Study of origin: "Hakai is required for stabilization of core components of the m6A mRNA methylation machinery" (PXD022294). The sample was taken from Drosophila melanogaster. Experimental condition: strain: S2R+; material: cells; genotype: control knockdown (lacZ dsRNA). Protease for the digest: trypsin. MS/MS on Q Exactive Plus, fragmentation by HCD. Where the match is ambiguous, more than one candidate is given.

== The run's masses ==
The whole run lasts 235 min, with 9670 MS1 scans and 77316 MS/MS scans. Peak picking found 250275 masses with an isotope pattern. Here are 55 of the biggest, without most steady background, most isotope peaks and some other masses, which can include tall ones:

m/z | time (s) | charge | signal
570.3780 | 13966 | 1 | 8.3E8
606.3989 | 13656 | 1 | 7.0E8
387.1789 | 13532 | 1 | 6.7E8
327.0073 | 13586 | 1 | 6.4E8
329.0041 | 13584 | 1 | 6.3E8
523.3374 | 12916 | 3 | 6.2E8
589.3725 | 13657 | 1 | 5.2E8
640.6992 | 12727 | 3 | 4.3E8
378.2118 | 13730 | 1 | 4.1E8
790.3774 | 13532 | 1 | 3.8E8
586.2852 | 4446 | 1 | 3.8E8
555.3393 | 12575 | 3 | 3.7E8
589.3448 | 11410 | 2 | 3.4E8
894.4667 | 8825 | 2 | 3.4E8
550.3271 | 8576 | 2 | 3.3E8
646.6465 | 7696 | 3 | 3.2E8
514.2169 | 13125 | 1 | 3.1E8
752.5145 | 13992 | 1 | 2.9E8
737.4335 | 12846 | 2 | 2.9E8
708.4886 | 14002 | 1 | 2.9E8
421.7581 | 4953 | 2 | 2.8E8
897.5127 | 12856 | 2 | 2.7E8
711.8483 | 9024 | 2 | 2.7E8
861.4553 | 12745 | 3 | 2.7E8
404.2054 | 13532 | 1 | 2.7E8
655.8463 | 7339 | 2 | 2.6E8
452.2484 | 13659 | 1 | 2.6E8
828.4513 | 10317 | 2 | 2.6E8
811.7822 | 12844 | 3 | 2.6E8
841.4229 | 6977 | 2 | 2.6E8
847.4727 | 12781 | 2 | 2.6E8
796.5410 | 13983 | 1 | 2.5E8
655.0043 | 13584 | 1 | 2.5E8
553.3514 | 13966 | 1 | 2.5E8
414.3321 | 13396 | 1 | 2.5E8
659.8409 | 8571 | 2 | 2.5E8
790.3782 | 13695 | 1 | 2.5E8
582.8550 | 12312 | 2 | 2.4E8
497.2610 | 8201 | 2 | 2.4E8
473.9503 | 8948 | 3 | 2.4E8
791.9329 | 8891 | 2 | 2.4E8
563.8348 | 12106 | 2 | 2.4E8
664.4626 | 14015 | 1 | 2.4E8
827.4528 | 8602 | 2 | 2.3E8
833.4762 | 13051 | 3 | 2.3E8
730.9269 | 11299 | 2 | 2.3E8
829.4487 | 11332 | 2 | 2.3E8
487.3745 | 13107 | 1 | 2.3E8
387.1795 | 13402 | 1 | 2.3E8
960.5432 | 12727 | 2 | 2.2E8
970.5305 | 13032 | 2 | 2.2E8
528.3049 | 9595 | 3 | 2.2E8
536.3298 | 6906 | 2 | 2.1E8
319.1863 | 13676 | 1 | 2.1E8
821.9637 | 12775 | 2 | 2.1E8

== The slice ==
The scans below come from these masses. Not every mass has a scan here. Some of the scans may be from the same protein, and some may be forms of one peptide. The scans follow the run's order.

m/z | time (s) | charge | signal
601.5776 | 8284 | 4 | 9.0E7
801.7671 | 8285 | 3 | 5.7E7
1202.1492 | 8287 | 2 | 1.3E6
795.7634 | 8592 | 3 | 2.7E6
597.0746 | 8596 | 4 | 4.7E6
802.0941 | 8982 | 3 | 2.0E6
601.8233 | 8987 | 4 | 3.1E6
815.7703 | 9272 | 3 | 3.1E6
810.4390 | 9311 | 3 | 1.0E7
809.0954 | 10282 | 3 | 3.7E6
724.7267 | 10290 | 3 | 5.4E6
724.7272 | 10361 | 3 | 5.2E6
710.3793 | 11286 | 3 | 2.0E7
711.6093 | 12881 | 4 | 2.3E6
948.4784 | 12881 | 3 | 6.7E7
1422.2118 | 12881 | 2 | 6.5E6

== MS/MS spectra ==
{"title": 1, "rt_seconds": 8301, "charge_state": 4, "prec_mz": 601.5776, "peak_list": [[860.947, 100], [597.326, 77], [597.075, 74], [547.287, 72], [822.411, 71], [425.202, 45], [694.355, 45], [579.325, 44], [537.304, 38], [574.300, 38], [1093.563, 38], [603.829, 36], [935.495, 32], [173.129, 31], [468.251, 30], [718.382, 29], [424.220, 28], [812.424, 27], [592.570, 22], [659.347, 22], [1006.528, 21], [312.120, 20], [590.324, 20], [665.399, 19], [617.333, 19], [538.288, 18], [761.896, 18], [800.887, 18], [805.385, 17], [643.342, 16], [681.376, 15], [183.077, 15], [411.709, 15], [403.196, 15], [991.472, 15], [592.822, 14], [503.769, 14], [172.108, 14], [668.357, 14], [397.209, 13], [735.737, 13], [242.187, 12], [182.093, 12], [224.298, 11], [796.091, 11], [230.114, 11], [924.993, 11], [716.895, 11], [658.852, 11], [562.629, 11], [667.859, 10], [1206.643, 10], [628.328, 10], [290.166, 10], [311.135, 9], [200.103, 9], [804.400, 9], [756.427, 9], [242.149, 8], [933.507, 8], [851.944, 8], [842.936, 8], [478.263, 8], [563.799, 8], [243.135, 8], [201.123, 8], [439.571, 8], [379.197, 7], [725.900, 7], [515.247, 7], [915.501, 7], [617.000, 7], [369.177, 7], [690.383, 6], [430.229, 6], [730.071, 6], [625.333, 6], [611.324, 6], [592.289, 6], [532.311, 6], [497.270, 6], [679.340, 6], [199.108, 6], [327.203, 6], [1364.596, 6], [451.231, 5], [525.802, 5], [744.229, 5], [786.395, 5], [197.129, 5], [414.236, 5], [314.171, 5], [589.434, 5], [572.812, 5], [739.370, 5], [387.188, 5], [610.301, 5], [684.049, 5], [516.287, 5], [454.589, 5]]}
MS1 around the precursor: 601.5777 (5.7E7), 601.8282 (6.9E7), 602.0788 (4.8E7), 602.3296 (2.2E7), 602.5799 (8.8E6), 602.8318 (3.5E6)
Potential peptides:
- QAELLKPTSTQISAIQDFREK, 99%
Source protein: Adenylyl cyclase-associated protein (capt, Q9VPX6)
Identified fragments: 172.108: a2, 173.129: int. IS-CO, 182.093: b2-H2O, 183.077: b2-NH3, 199.108: int. PT, 200.103: b2, 201.123: int. IS, 230.114: int. TQ, 242.149: int. QI, 242.187: int. LK, 243.135: int. EL, 290.166: y4++, 311.135: b3-H2O, 312.120: b3-NH3, 314.171: int. AEL, 327.203: int. KPT, 387.188: int. PTST, 403.196: y6-NH3++, 411.709: y6++, 414.236: int. KPTS, 424.220: b4-H2O, 425.202: b4-NH3, 430.229: int. STQI, 468.251: y7++, 503.769: y8++, 515.247: int. PTSTQ, 537.304: b5-H2O, 538.288: b5-NH3, 547.287: y9++, 574.300: y15+++, 579.325: y4, 590.324: b11-H2O++, 597.075: parent-H2O++++, 597.326: parent-NH3++++, 603.829: y10++, 617.000: y16+++, 628.328: int. PTSTQI, 658.852: y11-H2O++, 659.347: y11-NH3++, 665.399: b6-H2O, 667.859: y11++, 668.357: y11++ isotope, 690.383: b13-H2O++, 694.355: y5, 718.382: y12++, 725.900: b14-H2O++, 761.896: y13++, 804.400: y6-H2O, 805.385: y6-NH3, 812.424: y14++, 822.411: y6, 851.944: y15-H2O++, 860.947: y15++, 924.993: y16++, 935.495: y7, 1006.528: y8, 1093.563: y9, 1206.643: y10

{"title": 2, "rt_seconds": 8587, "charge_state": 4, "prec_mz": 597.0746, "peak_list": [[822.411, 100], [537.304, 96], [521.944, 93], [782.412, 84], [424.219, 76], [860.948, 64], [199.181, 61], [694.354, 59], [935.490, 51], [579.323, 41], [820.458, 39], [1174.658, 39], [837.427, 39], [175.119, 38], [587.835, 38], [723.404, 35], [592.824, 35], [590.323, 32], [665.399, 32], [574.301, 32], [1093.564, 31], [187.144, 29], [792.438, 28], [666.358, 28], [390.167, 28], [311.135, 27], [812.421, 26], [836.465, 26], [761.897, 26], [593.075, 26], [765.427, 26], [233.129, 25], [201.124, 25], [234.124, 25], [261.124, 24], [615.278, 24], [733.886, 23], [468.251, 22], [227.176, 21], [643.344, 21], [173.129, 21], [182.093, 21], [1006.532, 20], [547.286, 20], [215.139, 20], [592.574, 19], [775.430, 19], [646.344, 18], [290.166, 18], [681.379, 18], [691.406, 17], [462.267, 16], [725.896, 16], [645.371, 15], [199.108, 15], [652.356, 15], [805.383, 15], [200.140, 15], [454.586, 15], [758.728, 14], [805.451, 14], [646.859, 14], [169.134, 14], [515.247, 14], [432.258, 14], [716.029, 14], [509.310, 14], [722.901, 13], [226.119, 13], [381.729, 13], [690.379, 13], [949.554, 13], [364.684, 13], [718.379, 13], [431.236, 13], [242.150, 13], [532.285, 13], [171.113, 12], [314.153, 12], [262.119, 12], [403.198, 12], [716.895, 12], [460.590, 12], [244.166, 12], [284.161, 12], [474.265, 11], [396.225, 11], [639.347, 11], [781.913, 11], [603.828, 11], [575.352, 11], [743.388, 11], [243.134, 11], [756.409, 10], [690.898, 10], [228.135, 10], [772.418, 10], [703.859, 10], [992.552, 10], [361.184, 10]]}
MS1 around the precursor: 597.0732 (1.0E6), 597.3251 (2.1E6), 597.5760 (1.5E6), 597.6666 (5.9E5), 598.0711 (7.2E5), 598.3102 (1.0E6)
Compared with scan 1, the neutral mass is about 18.01 Da lighter. Recurring here: that scan's y9, y9++, y10++, y12++, y13++, y14++, y15++ and y15+++.
Potential peptides:
- QAE[Dehydrated]LLKPTSTQISAIQDFREK, 85%
- something else, 15%
Source protein: Adenylyl cyclase-associated protein (capt, Q9VPX6)
Identified fragments: 171.113: int. PT-CO, 173.129: int. IS-CO, 182.093: b2-H2O, 199.108: int. PT, 199.181: int. LL-CO, 201.124: int. IS, 227.176: int. LL, 242.150: int. QI, 290.166: y4++, 311.135: b3, 381.729: b7++, 396.225: a4, 403.198: y6-NH3++, 424.219: b4, 432.258: y3, 468.251: y7++, 509.310: a5, 515.247: int. PTSTQ, 537.304: b5, 547.286: y9++, 574.301: y15+++, 579.323: y4, 590.323: b11++, 592.574: parent-H2O++++, 592.824: parent-NH3++++, 593.075: parent-NH3++++ isotope, 603.828: y10++, 646.859: b12++, 665.399: b6, 681.379: b13-H2O++, 690.379: b13++, 694.354: y5, 716.895: b14-H2O++, 718.379: y12++, 725.896: b14++, 761.897: y13++, 805.383: y6-NH3, 812.421: y14++, 822.411: y6, 860.948: y15++, 935.490: y7, 1006.532: y8, 1093.564: y9

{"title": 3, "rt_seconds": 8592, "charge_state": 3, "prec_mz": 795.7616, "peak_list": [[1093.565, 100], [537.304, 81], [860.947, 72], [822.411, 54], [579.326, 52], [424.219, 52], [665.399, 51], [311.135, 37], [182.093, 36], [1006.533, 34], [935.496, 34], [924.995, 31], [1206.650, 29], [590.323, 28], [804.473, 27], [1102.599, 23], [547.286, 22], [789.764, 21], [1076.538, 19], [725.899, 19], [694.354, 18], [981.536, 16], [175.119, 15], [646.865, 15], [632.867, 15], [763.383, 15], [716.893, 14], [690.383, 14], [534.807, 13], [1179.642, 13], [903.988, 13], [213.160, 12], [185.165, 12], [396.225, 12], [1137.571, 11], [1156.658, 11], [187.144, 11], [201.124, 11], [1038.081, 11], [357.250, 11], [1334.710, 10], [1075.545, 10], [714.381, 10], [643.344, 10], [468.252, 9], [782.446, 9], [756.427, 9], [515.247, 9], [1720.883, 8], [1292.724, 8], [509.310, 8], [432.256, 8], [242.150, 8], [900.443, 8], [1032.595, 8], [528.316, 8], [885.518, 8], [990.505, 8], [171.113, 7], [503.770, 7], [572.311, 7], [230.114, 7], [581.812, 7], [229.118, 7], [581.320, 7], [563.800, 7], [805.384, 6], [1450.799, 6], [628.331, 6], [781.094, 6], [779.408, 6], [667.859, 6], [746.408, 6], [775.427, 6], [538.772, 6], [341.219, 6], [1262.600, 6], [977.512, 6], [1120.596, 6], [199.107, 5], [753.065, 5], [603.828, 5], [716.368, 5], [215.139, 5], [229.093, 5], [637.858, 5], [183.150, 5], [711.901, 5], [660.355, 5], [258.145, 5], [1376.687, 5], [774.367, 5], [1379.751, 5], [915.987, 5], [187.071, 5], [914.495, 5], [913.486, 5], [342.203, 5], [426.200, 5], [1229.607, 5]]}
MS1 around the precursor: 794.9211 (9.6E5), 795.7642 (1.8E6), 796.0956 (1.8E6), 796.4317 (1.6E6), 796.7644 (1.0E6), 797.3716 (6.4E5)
Same neutral mass as scan 2, in a different charge state and at about the same time. Recurring here: that scan's y6, y7, y7++, y8, y9, y9++, y10++ and y15++.
Potential peptides:
- QAE[Dehydrated]LLKPTSTQISAIQDFREK, 60%
- something else, 40%
Source protein: Adenylyl cyclase-associated protein (capt, Q9VPX6), if the peptide is right
Identified fragments: 171.113: int. PT-CO, 182.093: b2-H2O, 199.107: int. PT, 201.124: int. IS, 230.114: int. TQ, 242.150: int. QI, 258.145: y2-H2O, 311.135: b3, 396.225: a4, 424.219: b4, 432.256: y3, 468.252: y7++, 503.770: y8++, 509.310: a5, 515.247: int. PTSTQ, 537.304: b5, 538.772: y9-NH3++, 547.286: y9++, 579.326: y4, 581.320: b11-H2O++, 581.812: b11-NH3++, 590.323: b11++, 603.828: y10++, 628.331: int. PTSTQI, 637.858: b12-H2O++, 646.865: b12++, 665.399: b6, 667.859: y11++, 690.383: b13++, 694.354: y5, 716.893: b14-H2O++, 725.899: b14++, 782.446: b15++, 789.764: parent-H2O+++, 805.384: y6-NH3, 822.411: y6, 860.947: y15++, 903.988: b17++, 915.987: y16-H2O++, 924.995: y16++, 935.496: y7, 977.512: b18++, 981.536: y17++, 1006.533: y8, 1038.081: y18++, 1075.545: y9-H2O, 1076.538: y9-NH3, 1093.565: y9, 1120.596: y20-NH3++, 1179.642: b11, 1206.650: y10, 1292.724: b12, 1334.710: y11, 1379.751: b13, 1450.799: b14, 1720.883: y15

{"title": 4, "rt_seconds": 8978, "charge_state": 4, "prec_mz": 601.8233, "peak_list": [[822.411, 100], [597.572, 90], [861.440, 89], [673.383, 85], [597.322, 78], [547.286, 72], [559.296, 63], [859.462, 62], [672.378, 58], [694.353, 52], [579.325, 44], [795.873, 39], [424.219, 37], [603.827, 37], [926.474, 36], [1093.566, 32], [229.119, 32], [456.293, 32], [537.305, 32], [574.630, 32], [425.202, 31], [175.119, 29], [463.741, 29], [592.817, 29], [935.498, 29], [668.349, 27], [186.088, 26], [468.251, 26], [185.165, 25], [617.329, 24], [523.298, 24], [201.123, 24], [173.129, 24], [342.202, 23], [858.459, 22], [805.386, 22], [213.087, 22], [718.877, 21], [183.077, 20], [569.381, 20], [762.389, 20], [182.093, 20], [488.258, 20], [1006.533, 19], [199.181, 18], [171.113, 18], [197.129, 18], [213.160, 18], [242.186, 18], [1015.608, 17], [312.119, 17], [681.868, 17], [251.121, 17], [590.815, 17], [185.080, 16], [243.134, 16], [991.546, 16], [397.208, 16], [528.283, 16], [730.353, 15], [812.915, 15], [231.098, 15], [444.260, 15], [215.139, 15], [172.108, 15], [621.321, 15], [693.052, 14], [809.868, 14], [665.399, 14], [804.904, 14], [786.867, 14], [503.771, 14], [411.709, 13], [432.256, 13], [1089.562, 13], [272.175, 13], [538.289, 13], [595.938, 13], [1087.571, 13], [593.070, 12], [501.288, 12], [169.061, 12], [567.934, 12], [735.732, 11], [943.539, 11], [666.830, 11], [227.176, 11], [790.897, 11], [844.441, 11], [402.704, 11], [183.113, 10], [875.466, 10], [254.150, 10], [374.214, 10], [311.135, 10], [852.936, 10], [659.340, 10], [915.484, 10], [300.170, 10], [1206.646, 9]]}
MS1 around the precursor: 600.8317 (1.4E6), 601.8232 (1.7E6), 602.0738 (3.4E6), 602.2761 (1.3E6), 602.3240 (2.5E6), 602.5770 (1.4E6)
Relative to scan 1, the neutral mass is about 0.98 Da heavier. Recurring here: that scan's y7, y7++, y8, y8++, y9, y9++, y10 and y10++. Shifted by that mass, divided by the ion's charge: that scan's y11++ to 668.349, y12++ to 718.877, y13++ to 762.389, y14++ to 812.915, y15++ to 861.440.
Potential peptides:
- QAELLKPTSTQ[Deamidated]ISAIQDFREK, 99%
Source protein: Adenylyl cyclase-associated protein (capt, Q9VPX6)
Identified fragments: 172.108: a2, 173.129: int. IS-CO, 182.093: b2-H2O, 183.077: b2-NH3, 183.113: int. IS-H2O, 199.181: int. LL-CO, 201.123: int. IS, 213.087: int. TQ[Deamidated]-H2O, 215.139: int. EL-CO, 227.176: int. LL, 231.098: int. TQ[Deamidated], 242.186: int. LK, 243.134: int. EL, 311.135: b3-H2O, 312.119: b3-NH3, 402.704: y6-H2O++, 411.709: y6++, 424.219: b4-H2O, 425.202: b4-NH3, 432.256: y3, 468.251: y7++, 503.771: y8++, 537.305: b5-H2O, 538.289: b5-NH3, 547.286: y9++, 574.630: y15+++, 579.325: y4, 590.815: b11-H2O++, 597.322: parent-H2O++++, 597.572: parent-NH3++++, 603.827: y10++, 617.329: y16+++, 659.340: y11-H2O++, 665.399: b6-H2O, 668.349: y11++, 694.353: y5, 718.877: y12++, 735.732: y19+++, 762.389: y13++, 805.386: y6-NH3, 812.915: y14++, 822.411: y6, 861.440: y15++, 935.498: y7, 1006.533: y8, 1093.566: y9, 1206.646: y10

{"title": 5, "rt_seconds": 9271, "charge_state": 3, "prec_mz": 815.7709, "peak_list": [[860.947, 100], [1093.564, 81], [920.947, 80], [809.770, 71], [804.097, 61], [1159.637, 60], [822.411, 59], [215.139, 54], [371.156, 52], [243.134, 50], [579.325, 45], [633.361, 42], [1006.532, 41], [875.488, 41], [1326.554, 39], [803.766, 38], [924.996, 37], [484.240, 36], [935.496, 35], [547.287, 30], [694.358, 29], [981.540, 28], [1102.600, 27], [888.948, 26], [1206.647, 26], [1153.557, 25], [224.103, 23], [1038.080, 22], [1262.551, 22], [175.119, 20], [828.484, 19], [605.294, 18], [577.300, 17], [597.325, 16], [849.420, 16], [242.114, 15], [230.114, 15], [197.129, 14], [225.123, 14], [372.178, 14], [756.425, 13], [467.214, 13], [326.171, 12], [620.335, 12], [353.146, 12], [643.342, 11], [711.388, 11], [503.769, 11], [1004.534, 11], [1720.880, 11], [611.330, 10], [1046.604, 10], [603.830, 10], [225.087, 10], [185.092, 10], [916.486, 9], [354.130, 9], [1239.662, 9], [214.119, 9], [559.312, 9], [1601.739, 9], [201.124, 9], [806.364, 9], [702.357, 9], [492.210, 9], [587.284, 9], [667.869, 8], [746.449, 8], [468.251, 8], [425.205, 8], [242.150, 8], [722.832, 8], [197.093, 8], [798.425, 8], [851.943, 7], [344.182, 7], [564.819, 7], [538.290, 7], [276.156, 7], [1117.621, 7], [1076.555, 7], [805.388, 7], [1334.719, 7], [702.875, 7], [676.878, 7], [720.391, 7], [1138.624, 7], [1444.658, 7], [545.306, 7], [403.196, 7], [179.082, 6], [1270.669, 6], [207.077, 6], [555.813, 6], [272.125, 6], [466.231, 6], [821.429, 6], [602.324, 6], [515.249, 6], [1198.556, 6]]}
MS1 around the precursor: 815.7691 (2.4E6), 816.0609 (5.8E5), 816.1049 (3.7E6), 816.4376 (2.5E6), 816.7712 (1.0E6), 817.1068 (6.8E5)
Potential peptides:
- [Acetyl]-QAELLKPTSTQISAIQDFREK, 40%
- something else, 60%
Source protein: Adenylyl cyclase-associated protein (capt, Q9VPX6), if the peptide is right
Identified fragments: 201.124: int. IS, 214.119: a2, 215.139: int. EL-CO, 224.103: b2-H2O, 225.087: b2-NH3, 225.123: int. EL-H2O, 230.114: int. TQ, 242.114: b2, 242.150: int. QI, 243.134: int. EL, 276.156: y2, 353.146: b3-H2O, 354.130: b3-NH3, 371.156: b3, 403.196: y6-NH3++, 466.231: b4-H2O, 467.214: b4-NH3, 468.251: y7++, 484.240: b4, 503.769: y8++, 515.249: int. PTSTQ, 547.287: y9++, 579.325: y4, 597.325: b5, 603.830: y10++, 611.330: b11-H2O++, 620.335: b11++, 676.878: b12++, 694.358: y5, 711.388: b13-H2O++, 720.391: b13++, 805.388: y6-NH3, 809.770: parent-H2O+++, 822.411: y6, 851.943: y15-H2O++, 860.947: y15++, 916.486: y16-NH3++, 924.996: y16++, 935.496: y7, 981.540: y17++, 1006.532: y8, 1038.080: y18++, 1093.564: y9, 1102.600: y19++, 1206.647: y10, 1239.662: b11, 1334.719: y11, 1720.880: y15

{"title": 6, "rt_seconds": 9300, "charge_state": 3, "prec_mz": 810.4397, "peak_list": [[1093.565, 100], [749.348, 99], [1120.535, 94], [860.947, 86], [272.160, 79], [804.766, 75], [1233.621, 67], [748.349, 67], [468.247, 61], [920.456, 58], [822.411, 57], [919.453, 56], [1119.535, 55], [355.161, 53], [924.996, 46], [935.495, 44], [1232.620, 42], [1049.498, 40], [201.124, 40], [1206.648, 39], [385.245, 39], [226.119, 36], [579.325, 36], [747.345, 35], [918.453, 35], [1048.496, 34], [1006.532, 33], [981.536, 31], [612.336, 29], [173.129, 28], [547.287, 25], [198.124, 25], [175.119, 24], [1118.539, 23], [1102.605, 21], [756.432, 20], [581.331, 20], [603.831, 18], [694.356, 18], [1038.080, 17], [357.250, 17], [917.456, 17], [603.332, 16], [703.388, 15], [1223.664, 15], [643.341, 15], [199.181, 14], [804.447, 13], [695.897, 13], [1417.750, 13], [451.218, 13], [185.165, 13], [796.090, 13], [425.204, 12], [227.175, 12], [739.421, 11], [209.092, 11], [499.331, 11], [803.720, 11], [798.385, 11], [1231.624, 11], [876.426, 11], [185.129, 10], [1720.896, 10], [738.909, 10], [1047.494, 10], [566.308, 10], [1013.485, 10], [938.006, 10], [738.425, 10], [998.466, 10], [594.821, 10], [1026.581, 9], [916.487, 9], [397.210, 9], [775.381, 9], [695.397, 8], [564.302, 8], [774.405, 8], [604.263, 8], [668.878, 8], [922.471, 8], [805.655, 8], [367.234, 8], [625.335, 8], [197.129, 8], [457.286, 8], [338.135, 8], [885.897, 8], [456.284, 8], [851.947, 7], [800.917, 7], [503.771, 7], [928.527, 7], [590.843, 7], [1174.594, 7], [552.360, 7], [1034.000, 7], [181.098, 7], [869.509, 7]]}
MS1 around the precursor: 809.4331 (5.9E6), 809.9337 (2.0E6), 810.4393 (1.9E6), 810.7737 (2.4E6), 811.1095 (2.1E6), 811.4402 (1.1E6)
Against scan 1, the neutral mass is about 26.02 Da heavier. The peaks in common include that scan's y8, y8++, y9, y9++, y10, y10++, y15++ and y16++. Moved by the same mass: that scan's b2 to 226.119.
Potential peptides:
- [Delta:H(2)C(2)]-QAELLKPTSTQISAIQDFREK, 75%
- something else, 25%
Source protein: Adenylyl cyclase-associated protein (capt, Q9VPX6), if the peptide is right
Identified fragments: 173.129: int. IS-CO, 185.129: int. AI, 198.124: a2, 199.181: int. LL-CO, 201.124: int. IS, 209.092: b2-NH3, 226.119: b2, 227.175: int. LL, 272.160: int. ISA, 338.135: b3-NH3, 355.161: b3, 385.245: int. ISAI, 451.218: b4-NH3, 468.247: b4, 503.771: y8++, 547.287: y9++, 564.302: b5-NH3, 579.325: y4, 581.331: b5, 594.821: y10-H2O++, 603.332: b11-H2O++, 603.831: y10++, 612.336: b11++, 668.878: b12++, 694.356: y5, 703.388: b13-H2O++, 738.909: b14-H2O++, 804.447: b15++, 804.766: parent-NH3+++, 822.411: y6, 851.947: y15-H2O++, 860.947: y15++, 916.487: y16-NH3++, 924.996: y16++, 935.495: y7, 981.536: y17++, 1006.532: y8, 1038.080: y18++, 1093.565: y9, 1102.605: y19++, 1206.648: y10, 1223.664: b11, 1417.750: y12-H2O, 1720.896: y15

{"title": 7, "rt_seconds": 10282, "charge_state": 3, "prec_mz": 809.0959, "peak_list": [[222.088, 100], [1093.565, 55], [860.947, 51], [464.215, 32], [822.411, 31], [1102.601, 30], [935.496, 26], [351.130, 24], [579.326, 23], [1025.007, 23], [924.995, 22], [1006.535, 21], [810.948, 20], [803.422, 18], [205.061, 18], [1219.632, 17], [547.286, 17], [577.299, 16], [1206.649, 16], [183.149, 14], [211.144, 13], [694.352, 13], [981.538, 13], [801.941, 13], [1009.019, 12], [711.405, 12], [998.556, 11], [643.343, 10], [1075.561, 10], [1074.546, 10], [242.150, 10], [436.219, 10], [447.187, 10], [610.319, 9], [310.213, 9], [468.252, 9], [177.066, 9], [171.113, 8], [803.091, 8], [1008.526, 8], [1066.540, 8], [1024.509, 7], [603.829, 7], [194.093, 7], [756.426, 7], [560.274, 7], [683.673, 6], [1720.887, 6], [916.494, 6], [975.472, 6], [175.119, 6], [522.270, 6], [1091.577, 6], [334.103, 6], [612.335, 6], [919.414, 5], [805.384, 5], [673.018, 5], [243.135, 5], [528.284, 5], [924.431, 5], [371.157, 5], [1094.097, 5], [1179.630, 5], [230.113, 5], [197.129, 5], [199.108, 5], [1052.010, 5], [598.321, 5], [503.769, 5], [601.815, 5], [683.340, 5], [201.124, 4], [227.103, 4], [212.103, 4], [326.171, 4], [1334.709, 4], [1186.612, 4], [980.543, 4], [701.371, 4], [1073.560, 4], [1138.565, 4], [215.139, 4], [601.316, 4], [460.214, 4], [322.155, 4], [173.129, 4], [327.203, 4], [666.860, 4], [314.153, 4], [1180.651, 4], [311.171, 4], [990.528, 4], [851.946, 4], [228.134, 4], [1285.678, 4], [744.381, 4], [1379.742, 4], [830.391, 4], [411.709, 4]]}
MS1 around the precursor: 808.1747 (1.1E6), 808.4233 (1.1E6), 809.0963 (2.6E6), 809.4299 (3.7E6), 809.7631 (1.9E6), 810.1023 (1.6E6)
Potential peptides: none found

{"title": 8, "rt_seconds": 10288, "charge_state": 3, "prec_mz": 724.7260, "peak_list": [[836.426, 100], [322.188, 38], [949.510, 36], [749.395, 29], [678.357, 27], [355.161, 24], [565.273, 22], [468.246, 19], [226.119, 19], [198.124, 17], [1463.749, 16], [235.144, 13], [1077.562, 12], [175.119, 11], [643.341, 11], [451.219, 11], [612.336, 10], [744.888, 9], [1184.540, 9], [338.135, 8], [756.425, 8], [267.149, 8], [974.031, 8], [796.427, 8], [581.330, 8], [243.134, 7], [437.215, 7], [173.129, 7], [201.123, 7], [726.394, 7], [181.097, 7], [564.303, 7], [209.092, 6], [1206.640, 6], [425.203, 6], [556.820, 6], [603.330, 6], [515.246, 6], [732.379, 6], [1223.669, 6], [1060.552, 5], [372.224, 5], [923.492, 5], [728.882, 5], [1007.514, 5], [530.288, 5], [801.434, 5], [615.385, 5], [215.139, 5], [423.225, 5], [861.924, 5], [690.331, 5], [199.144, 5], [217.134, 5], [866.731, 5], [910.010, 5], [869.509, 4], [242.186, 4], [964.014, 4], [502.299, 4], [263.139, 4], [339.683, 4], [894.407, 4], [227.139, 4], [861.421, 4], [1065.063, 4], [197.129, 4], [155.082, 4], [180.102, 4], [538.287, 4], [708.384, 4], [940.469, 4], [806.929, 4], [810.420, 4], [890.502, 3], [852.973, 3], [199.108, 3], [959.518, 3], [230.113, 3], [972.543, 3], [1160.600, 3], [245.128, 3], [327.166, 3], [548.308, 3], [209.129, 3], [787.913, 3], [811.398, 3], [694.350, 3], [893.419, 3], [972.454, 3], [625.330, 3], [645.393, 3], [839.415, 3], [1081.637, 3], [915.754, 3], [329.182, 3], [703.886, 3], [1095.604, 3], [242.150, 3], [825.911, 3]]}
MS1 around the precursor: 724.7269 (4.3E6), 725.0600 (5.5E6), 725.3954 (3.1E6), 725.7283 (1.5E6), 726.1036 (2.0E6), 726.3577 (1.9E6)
Potential peptides:
- [Delta:H(2)C(2)]-QAELLKPTSTQISAIQDFR, 80%
- something else, 20%
Source protein: Adenylyl cyclase-associated protein (capt, Q9VPX6), if the peptide is right
Identified fragments: 155.082: b1, 173.129: int. IS-CO, 175.119: y1, 181.097: int. PT-H2O, 198.124: a2, 199.108: int. PT, 201.123: int. IS, 209.092: b2-NH3, 215.139: int. EL-CO, 226.119: b2, 230.113: int. TQ, 242.150: int. QI, 242.186: int. LK, 243.134: int. EL, 322.188: y2, 327.166: a3, 329.182: int. QIS, 338.135: b3-NH3, 339.683: y5++, 355.161: b3, 437.215: y3, 451.219: b4-NH3, 468.246: b4, 515.246: int. PTSTQ, 530.288: y9-H2O++, 548.308: b10++, 564.303: b5-NH3, 565.273: y4, 581.330: b5, 603.330: b11-H2O++, 612.336: b11++, 678.357: y5, 703.886: b13-NH3++, 732.379: y13++, 749.395: y6, 787.913: y14-NH3++, 796.427: y14++, 836.426: y7, 852.973: y15++, 890.502: b8-NH3, 949.510: y8, 974.031: y17++, 1060.552: y9-NH3, 1077.562: y9, 1095.604: b10, 1160.600: y10-H2O, 1206.640: b11-NH3, 1223.669: b11, 1463.749: y13

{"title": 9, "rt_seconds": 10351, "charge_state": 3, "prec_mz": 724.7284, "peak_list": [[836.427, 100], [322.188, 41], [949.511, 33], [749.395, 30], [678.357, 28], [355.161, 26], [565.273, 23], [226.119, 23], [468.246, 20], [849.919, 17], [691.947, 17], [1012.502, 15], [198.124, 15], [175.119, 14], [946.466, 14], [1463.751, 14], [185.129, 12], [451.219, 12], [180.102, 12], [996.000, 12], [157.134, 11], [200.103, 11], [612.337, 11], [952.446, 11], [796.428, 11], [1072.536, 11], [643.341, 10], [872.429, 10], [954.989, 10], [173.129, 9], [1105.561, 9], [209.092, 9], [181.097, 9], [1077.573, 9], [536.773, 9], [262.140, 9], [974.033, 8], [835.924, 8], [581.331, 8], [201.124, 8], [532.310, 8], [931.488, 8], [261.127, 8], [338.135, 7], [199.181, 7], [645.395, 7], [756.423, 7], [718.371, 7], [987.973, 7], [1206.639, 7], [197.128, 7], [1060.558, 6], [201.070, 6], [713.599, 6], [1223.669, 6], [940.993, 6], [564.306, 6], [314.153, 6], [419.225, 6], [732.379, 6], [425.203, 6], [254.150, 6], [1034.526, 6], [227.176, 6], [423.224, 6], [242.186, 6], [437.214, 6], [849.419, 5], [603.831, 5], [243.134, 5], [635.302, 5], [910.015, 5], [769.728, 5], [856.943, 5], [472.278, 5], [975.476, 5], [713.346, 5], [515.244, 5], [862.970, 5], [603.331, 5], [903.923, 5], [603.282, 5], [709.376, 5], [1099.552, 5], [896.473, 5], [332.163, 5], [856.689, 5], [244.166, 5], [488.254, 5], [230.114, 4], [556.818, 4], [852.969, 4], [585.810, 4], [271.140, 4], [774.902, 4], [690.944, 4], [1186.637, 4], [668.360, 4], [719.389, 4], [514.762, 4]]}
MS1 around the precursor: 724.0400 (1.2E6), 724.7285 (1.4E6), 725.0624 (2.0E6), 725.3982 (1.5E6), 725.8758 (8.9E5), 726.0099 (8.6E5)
Potential peptides:
- [Delta:H(2)C(2)]-QAELLKPTSTQISAIQDFR, 70%
- something else, 30%
Source protein: Adenylyl cyclase-associated protein (capt, Q9VPX6), if the peptide is right
Identified fragments: 157.134: int. AI-CO, 173.129: int. IS-CO, 175.119: y1, 185.129: int. AI, 198.124: a2, 199.181: int. LL-CO, 201.124: int. IS, 209.092: b2-NH3, 226.119: b2, 227.176: int. LL, 230.114: int. TQ, 242.186: int. LK, 243.134: int. EL, 322.188: y2, 338.135: b3-NH3, 355.161: b3, 437.214: y3, 451.219: b4-NH3, 468.246: b4, 515.244: int. PTSTQ, 564.306: b5-NH3, 565.273: y4, 581.331: b5, 603.331: b11-H2O++, 603.831: b11-H2O++ isotope, 612.337: b11++, 678.357: y5, 732.379: y13++, 749.395: y6, 796.428: y14++, 836.427: y7, 852.969: y15++, 949.511: y8, 974.033: y17++, 1077.573: y9, 1206.639: b11-NH3, 1223.669: b11, 1463.751: y13

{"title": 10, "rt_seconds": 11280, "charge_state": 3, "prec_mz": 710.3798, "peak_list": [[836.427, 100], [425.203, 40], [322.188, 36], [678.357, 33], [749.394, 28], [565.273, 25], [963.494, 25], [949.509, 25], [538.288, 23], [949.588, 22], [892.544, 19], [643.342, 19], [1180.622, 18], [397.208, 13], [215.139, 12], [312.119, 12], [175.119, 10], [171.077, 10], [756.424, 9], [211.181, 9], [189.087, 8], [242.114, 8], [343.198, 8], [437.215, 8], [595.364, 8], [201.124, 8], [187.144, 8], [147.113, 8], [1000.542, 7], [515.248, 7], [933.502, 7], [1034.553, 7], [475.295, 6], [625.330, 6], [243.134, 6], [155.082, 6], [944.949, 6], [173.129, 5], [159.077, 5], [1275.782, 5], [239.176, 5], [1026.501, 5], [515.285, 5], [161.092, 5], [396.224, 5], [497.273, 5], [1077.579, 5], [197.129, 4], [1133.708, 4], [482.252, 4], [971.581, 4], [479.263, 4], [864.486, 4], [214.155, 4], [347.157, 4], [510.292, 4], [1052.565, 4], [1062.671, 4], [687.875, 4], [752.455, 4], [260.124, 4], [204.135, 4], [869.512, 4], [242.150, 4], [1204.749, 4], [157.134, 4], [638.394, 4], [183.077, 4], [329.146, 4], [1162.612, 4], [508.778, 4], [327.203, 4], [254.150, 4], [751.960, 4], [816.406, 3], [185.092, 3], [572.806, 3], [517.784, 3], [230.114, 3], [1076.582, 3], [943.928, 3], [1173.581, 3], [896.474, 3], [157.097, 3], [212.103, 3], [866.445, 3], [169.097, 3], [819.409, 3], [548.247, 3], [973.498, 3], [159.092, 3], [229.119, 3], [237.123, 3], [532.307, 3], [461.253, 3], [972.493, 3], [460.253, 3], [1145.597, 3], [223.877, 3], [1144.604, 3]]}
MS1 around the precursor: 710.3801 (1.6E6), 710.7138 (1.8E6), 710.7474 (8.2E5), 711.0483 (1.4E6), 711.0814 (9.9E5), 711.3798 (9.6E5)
Potential peptides:
- [Gln->pyro-Glu]-QAELLKPTSTQISAIQDFR, 99%
Source protein: Adenylyl cyclase-associated protein (capt, Q9VPX6)
Identified fragments: 155.082: a2, 159.077: int. SA, 161.092: int. TS-CO, 171.077: int. TS-H2O, 173.129: int. IS-CO, 175.119: y1, 183.077: b2, 189.087: int. TS, 201.124: int. IS, 212.103: int. TQ-H2O, 214.155: int. QI-CO, 215.139: int. EL-CO, 230.114: int. TQ, 242.150: int. QI, 243.134: int. EL, 312.119: b3, 322.188: y2, 327.203: int. KPT, 343.198: int. TQI, 397.208: a4, 425.203: b4, 437.215: y3, 510.292: a5, 515.248: int. PTSTQ, 517.784: b10-H2O++, 538.288: b5, 548.247: y4-NH3, 565.273: y4, 678.357: y5, 749.394: y6, 836.427: y7, 864.486: b8, 933.502: b9-H2O, 949.509: y8, 1000.542: y18-H2O++, 1034.553: b10-H2O, 1052.565: b10, 1077.579: y9, 1162.612: b11-H2O, 1180.622: b11

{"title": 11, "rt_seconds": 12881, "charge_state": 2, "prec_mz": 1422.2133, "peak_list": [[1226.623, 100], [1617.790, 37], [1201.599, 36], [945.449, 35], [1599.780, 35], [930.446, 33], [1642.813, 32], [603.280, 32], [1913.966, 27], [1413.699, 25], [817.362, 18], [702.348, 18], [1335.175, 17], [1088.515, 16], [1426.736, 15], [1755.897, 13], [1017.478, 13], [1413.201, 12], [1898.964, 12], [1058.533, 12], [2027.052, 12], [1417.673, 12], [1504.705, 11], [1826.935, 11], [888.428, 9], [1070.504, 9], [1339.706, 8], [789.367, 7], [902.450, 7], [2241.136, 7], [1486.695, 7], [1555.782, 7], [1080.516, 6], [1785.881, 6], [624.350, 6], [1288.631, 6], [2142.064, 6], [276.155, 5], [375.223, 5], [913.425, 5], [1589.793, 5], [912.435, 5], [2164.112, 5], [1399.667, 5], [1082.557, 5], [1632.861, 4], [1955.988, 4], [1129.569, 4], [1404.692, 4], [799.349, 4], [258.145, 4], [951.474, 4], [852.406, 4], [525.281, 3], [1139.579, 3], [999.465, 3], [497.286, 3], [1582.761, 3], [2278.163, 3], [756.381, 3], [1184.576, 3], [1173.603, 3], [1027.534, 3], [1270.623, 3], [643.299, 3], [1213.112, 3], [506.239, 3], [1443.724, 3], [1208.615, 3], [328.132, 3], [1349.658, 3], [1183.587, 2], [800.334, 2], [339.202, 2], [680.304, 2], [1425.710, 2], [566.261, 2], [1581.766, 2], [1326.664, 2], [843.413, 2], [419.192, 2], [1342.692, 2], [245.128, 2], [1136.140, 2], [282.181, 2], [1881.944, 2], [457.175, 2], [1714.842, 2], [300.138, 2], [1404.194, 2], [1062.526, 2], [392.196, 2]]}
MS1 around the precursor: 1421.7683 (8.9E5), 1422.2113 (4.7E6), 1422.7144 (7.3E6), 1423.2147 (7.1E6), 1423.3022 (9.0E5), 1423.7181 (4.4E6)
Potential peptides:
- SSPFFNHLSAISESIPALGWVC[Nethylmaleimide]VEK, 99%
Source protein: Adenylyl cyclase-associated protein (capt, Q9VPX6)
Identified fragments: 245.128: int. PF, 258.145: y2-H2O, 276.155: y2, 282.181: int. IPA, 300.138: int. VC[Nethylmaleimide]-CO, 328.132: int. VC[Nethylmaleimide], 339.202: int. PALG, 375.223: y3, 392.196: int. PFF, 419.192: b4, 457.175: int. C[Nethylmaleimide]VE, 506.239: int. PFFN, 525.281: int. PALGW, 566.261: b5, 603.280: y4, 624.350: int. PALGWV, 643.299: int. PFFNH, 680.304: b6, 702.348: y5, 756.381: int. PFFNHL, 789.367: a7, 799.349: b7-H2O, 800.334: b7-NH3, 817.362: b7, 888.428: y6, 902.450: a8, 912.435: b8-H2O, 913.425: b8-NH3, 930.446: b8, 945.449: y7, 999.465: b9-H2O, 1017.478: b9, 1058.533: y8, 1062.526: b20-H2O++, 1070.504: b10-H2O, 1082.557: y19++, 1088.515: b10, 1129.569: y9, 1139.579: y20++, 1173.603: a11, 1183.587: b11-H2O, 1184.576: b11-NH3, 1201.599: b11, 1208.615: y10-H2O, 1213.112: y21++, 1226.623: y10, 1270.623: b12-H2O, 1288.631: b12, 1326.664: y23-NH3++, 1335.175: y23++, 1339.706: y11, 1399.667: b13-H2O, 1413.201: parent-H2O++, 1413.699: parent-NH3++, 1417.673: b13, 1426.736: y12, 1486.695: b14-H2O, 1504.705: b14, 1555.782: y13, 1589.793: a15, 1599.780: b15-H2O, 1617.790: b15, 1642.813: y14, 1714.842: b16, 1755.897: y15, 1785.881: b17, 1826.935: y16, 1881.944: b18-NH3, 1898.964: b18, 1913.966: y17, 1955.988: b19, 2027.052: y18, 2142.064: b20, 2164.112: y19, 2241.136: b21, 2278.163: y20

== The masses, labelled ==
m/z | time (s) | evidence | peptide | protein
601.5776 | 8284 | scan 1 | QAELLKPTSTQISAIQDFREK | capt
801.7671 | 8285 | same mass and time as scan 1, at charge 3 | QAELLKPTSTQISAIQDFREK | capt
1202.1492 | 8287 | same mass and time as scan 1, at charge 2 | QAELLKPTSTQISAIQDFREK | capt
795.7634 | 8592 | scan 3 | QAE[Dehydrated]LLKPTSTQISAIQDFREK (uncertain) | capt, if the peptide is right
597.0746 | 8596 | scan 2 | QAE[Dehydrated]LLKPTSTQISAIQDFREK | capt
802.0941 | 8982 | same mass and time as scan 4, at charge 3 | QAELLKPTSTQ[Deamidated]ISAIQDFREK | capt
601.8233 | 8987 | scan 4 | QAELLKPTSTQ[Deamidated]ISAIQDFREK | capt
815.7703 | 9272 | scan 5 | [Acetyl]-QAELLKPTSTQISAIQDFREK (only a guess) | capt, if the peptide is right
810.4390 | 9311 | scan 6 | [Delta:H(2)C(2)]-QAELLKPTSTQISAIQDFREK (uncertain) | capt, if the peptide is right
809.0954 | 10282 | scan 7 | unassigned | -
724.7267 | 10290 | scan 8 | [Delta:H(2)C(2)]-QAELLKPTSTQISAIQDFR (uncertain) | capt, if the peptide is right
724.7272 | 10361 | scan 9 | [Delta:H(2)C(2)]-QAELLKPTSTQISAIQDFR (uncertain) | capt, if the peptide is right
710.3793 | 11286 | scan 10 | [Gln->pyro-Glu]-QAELLKPTSTQISAIQDFR | capt
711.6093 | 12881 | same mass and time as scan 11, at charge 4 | SSPFFNHLSAISESIPALGWVC[Nethylmaleimide]VEK | capt
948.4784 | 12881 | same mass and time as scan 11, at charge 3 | SSPFFNHLSAISESIPALGWVC[Nethylmaleimide]VEK | capt
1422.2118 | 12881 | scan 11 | SSPFFNHLSAISESIPALGWVC[Nethylmaleimide]VEK | capt

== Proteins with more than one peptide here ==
- Scans 1, 2, 4, 10 and 11: 3 peptides of Adenylyl cyclase-associated protein (capt, Q9VPX6). These scans cover residues 419-439 and 442-466 of its 783 residues. Scans 3, 5, 6, 8 and 9 may belong here too.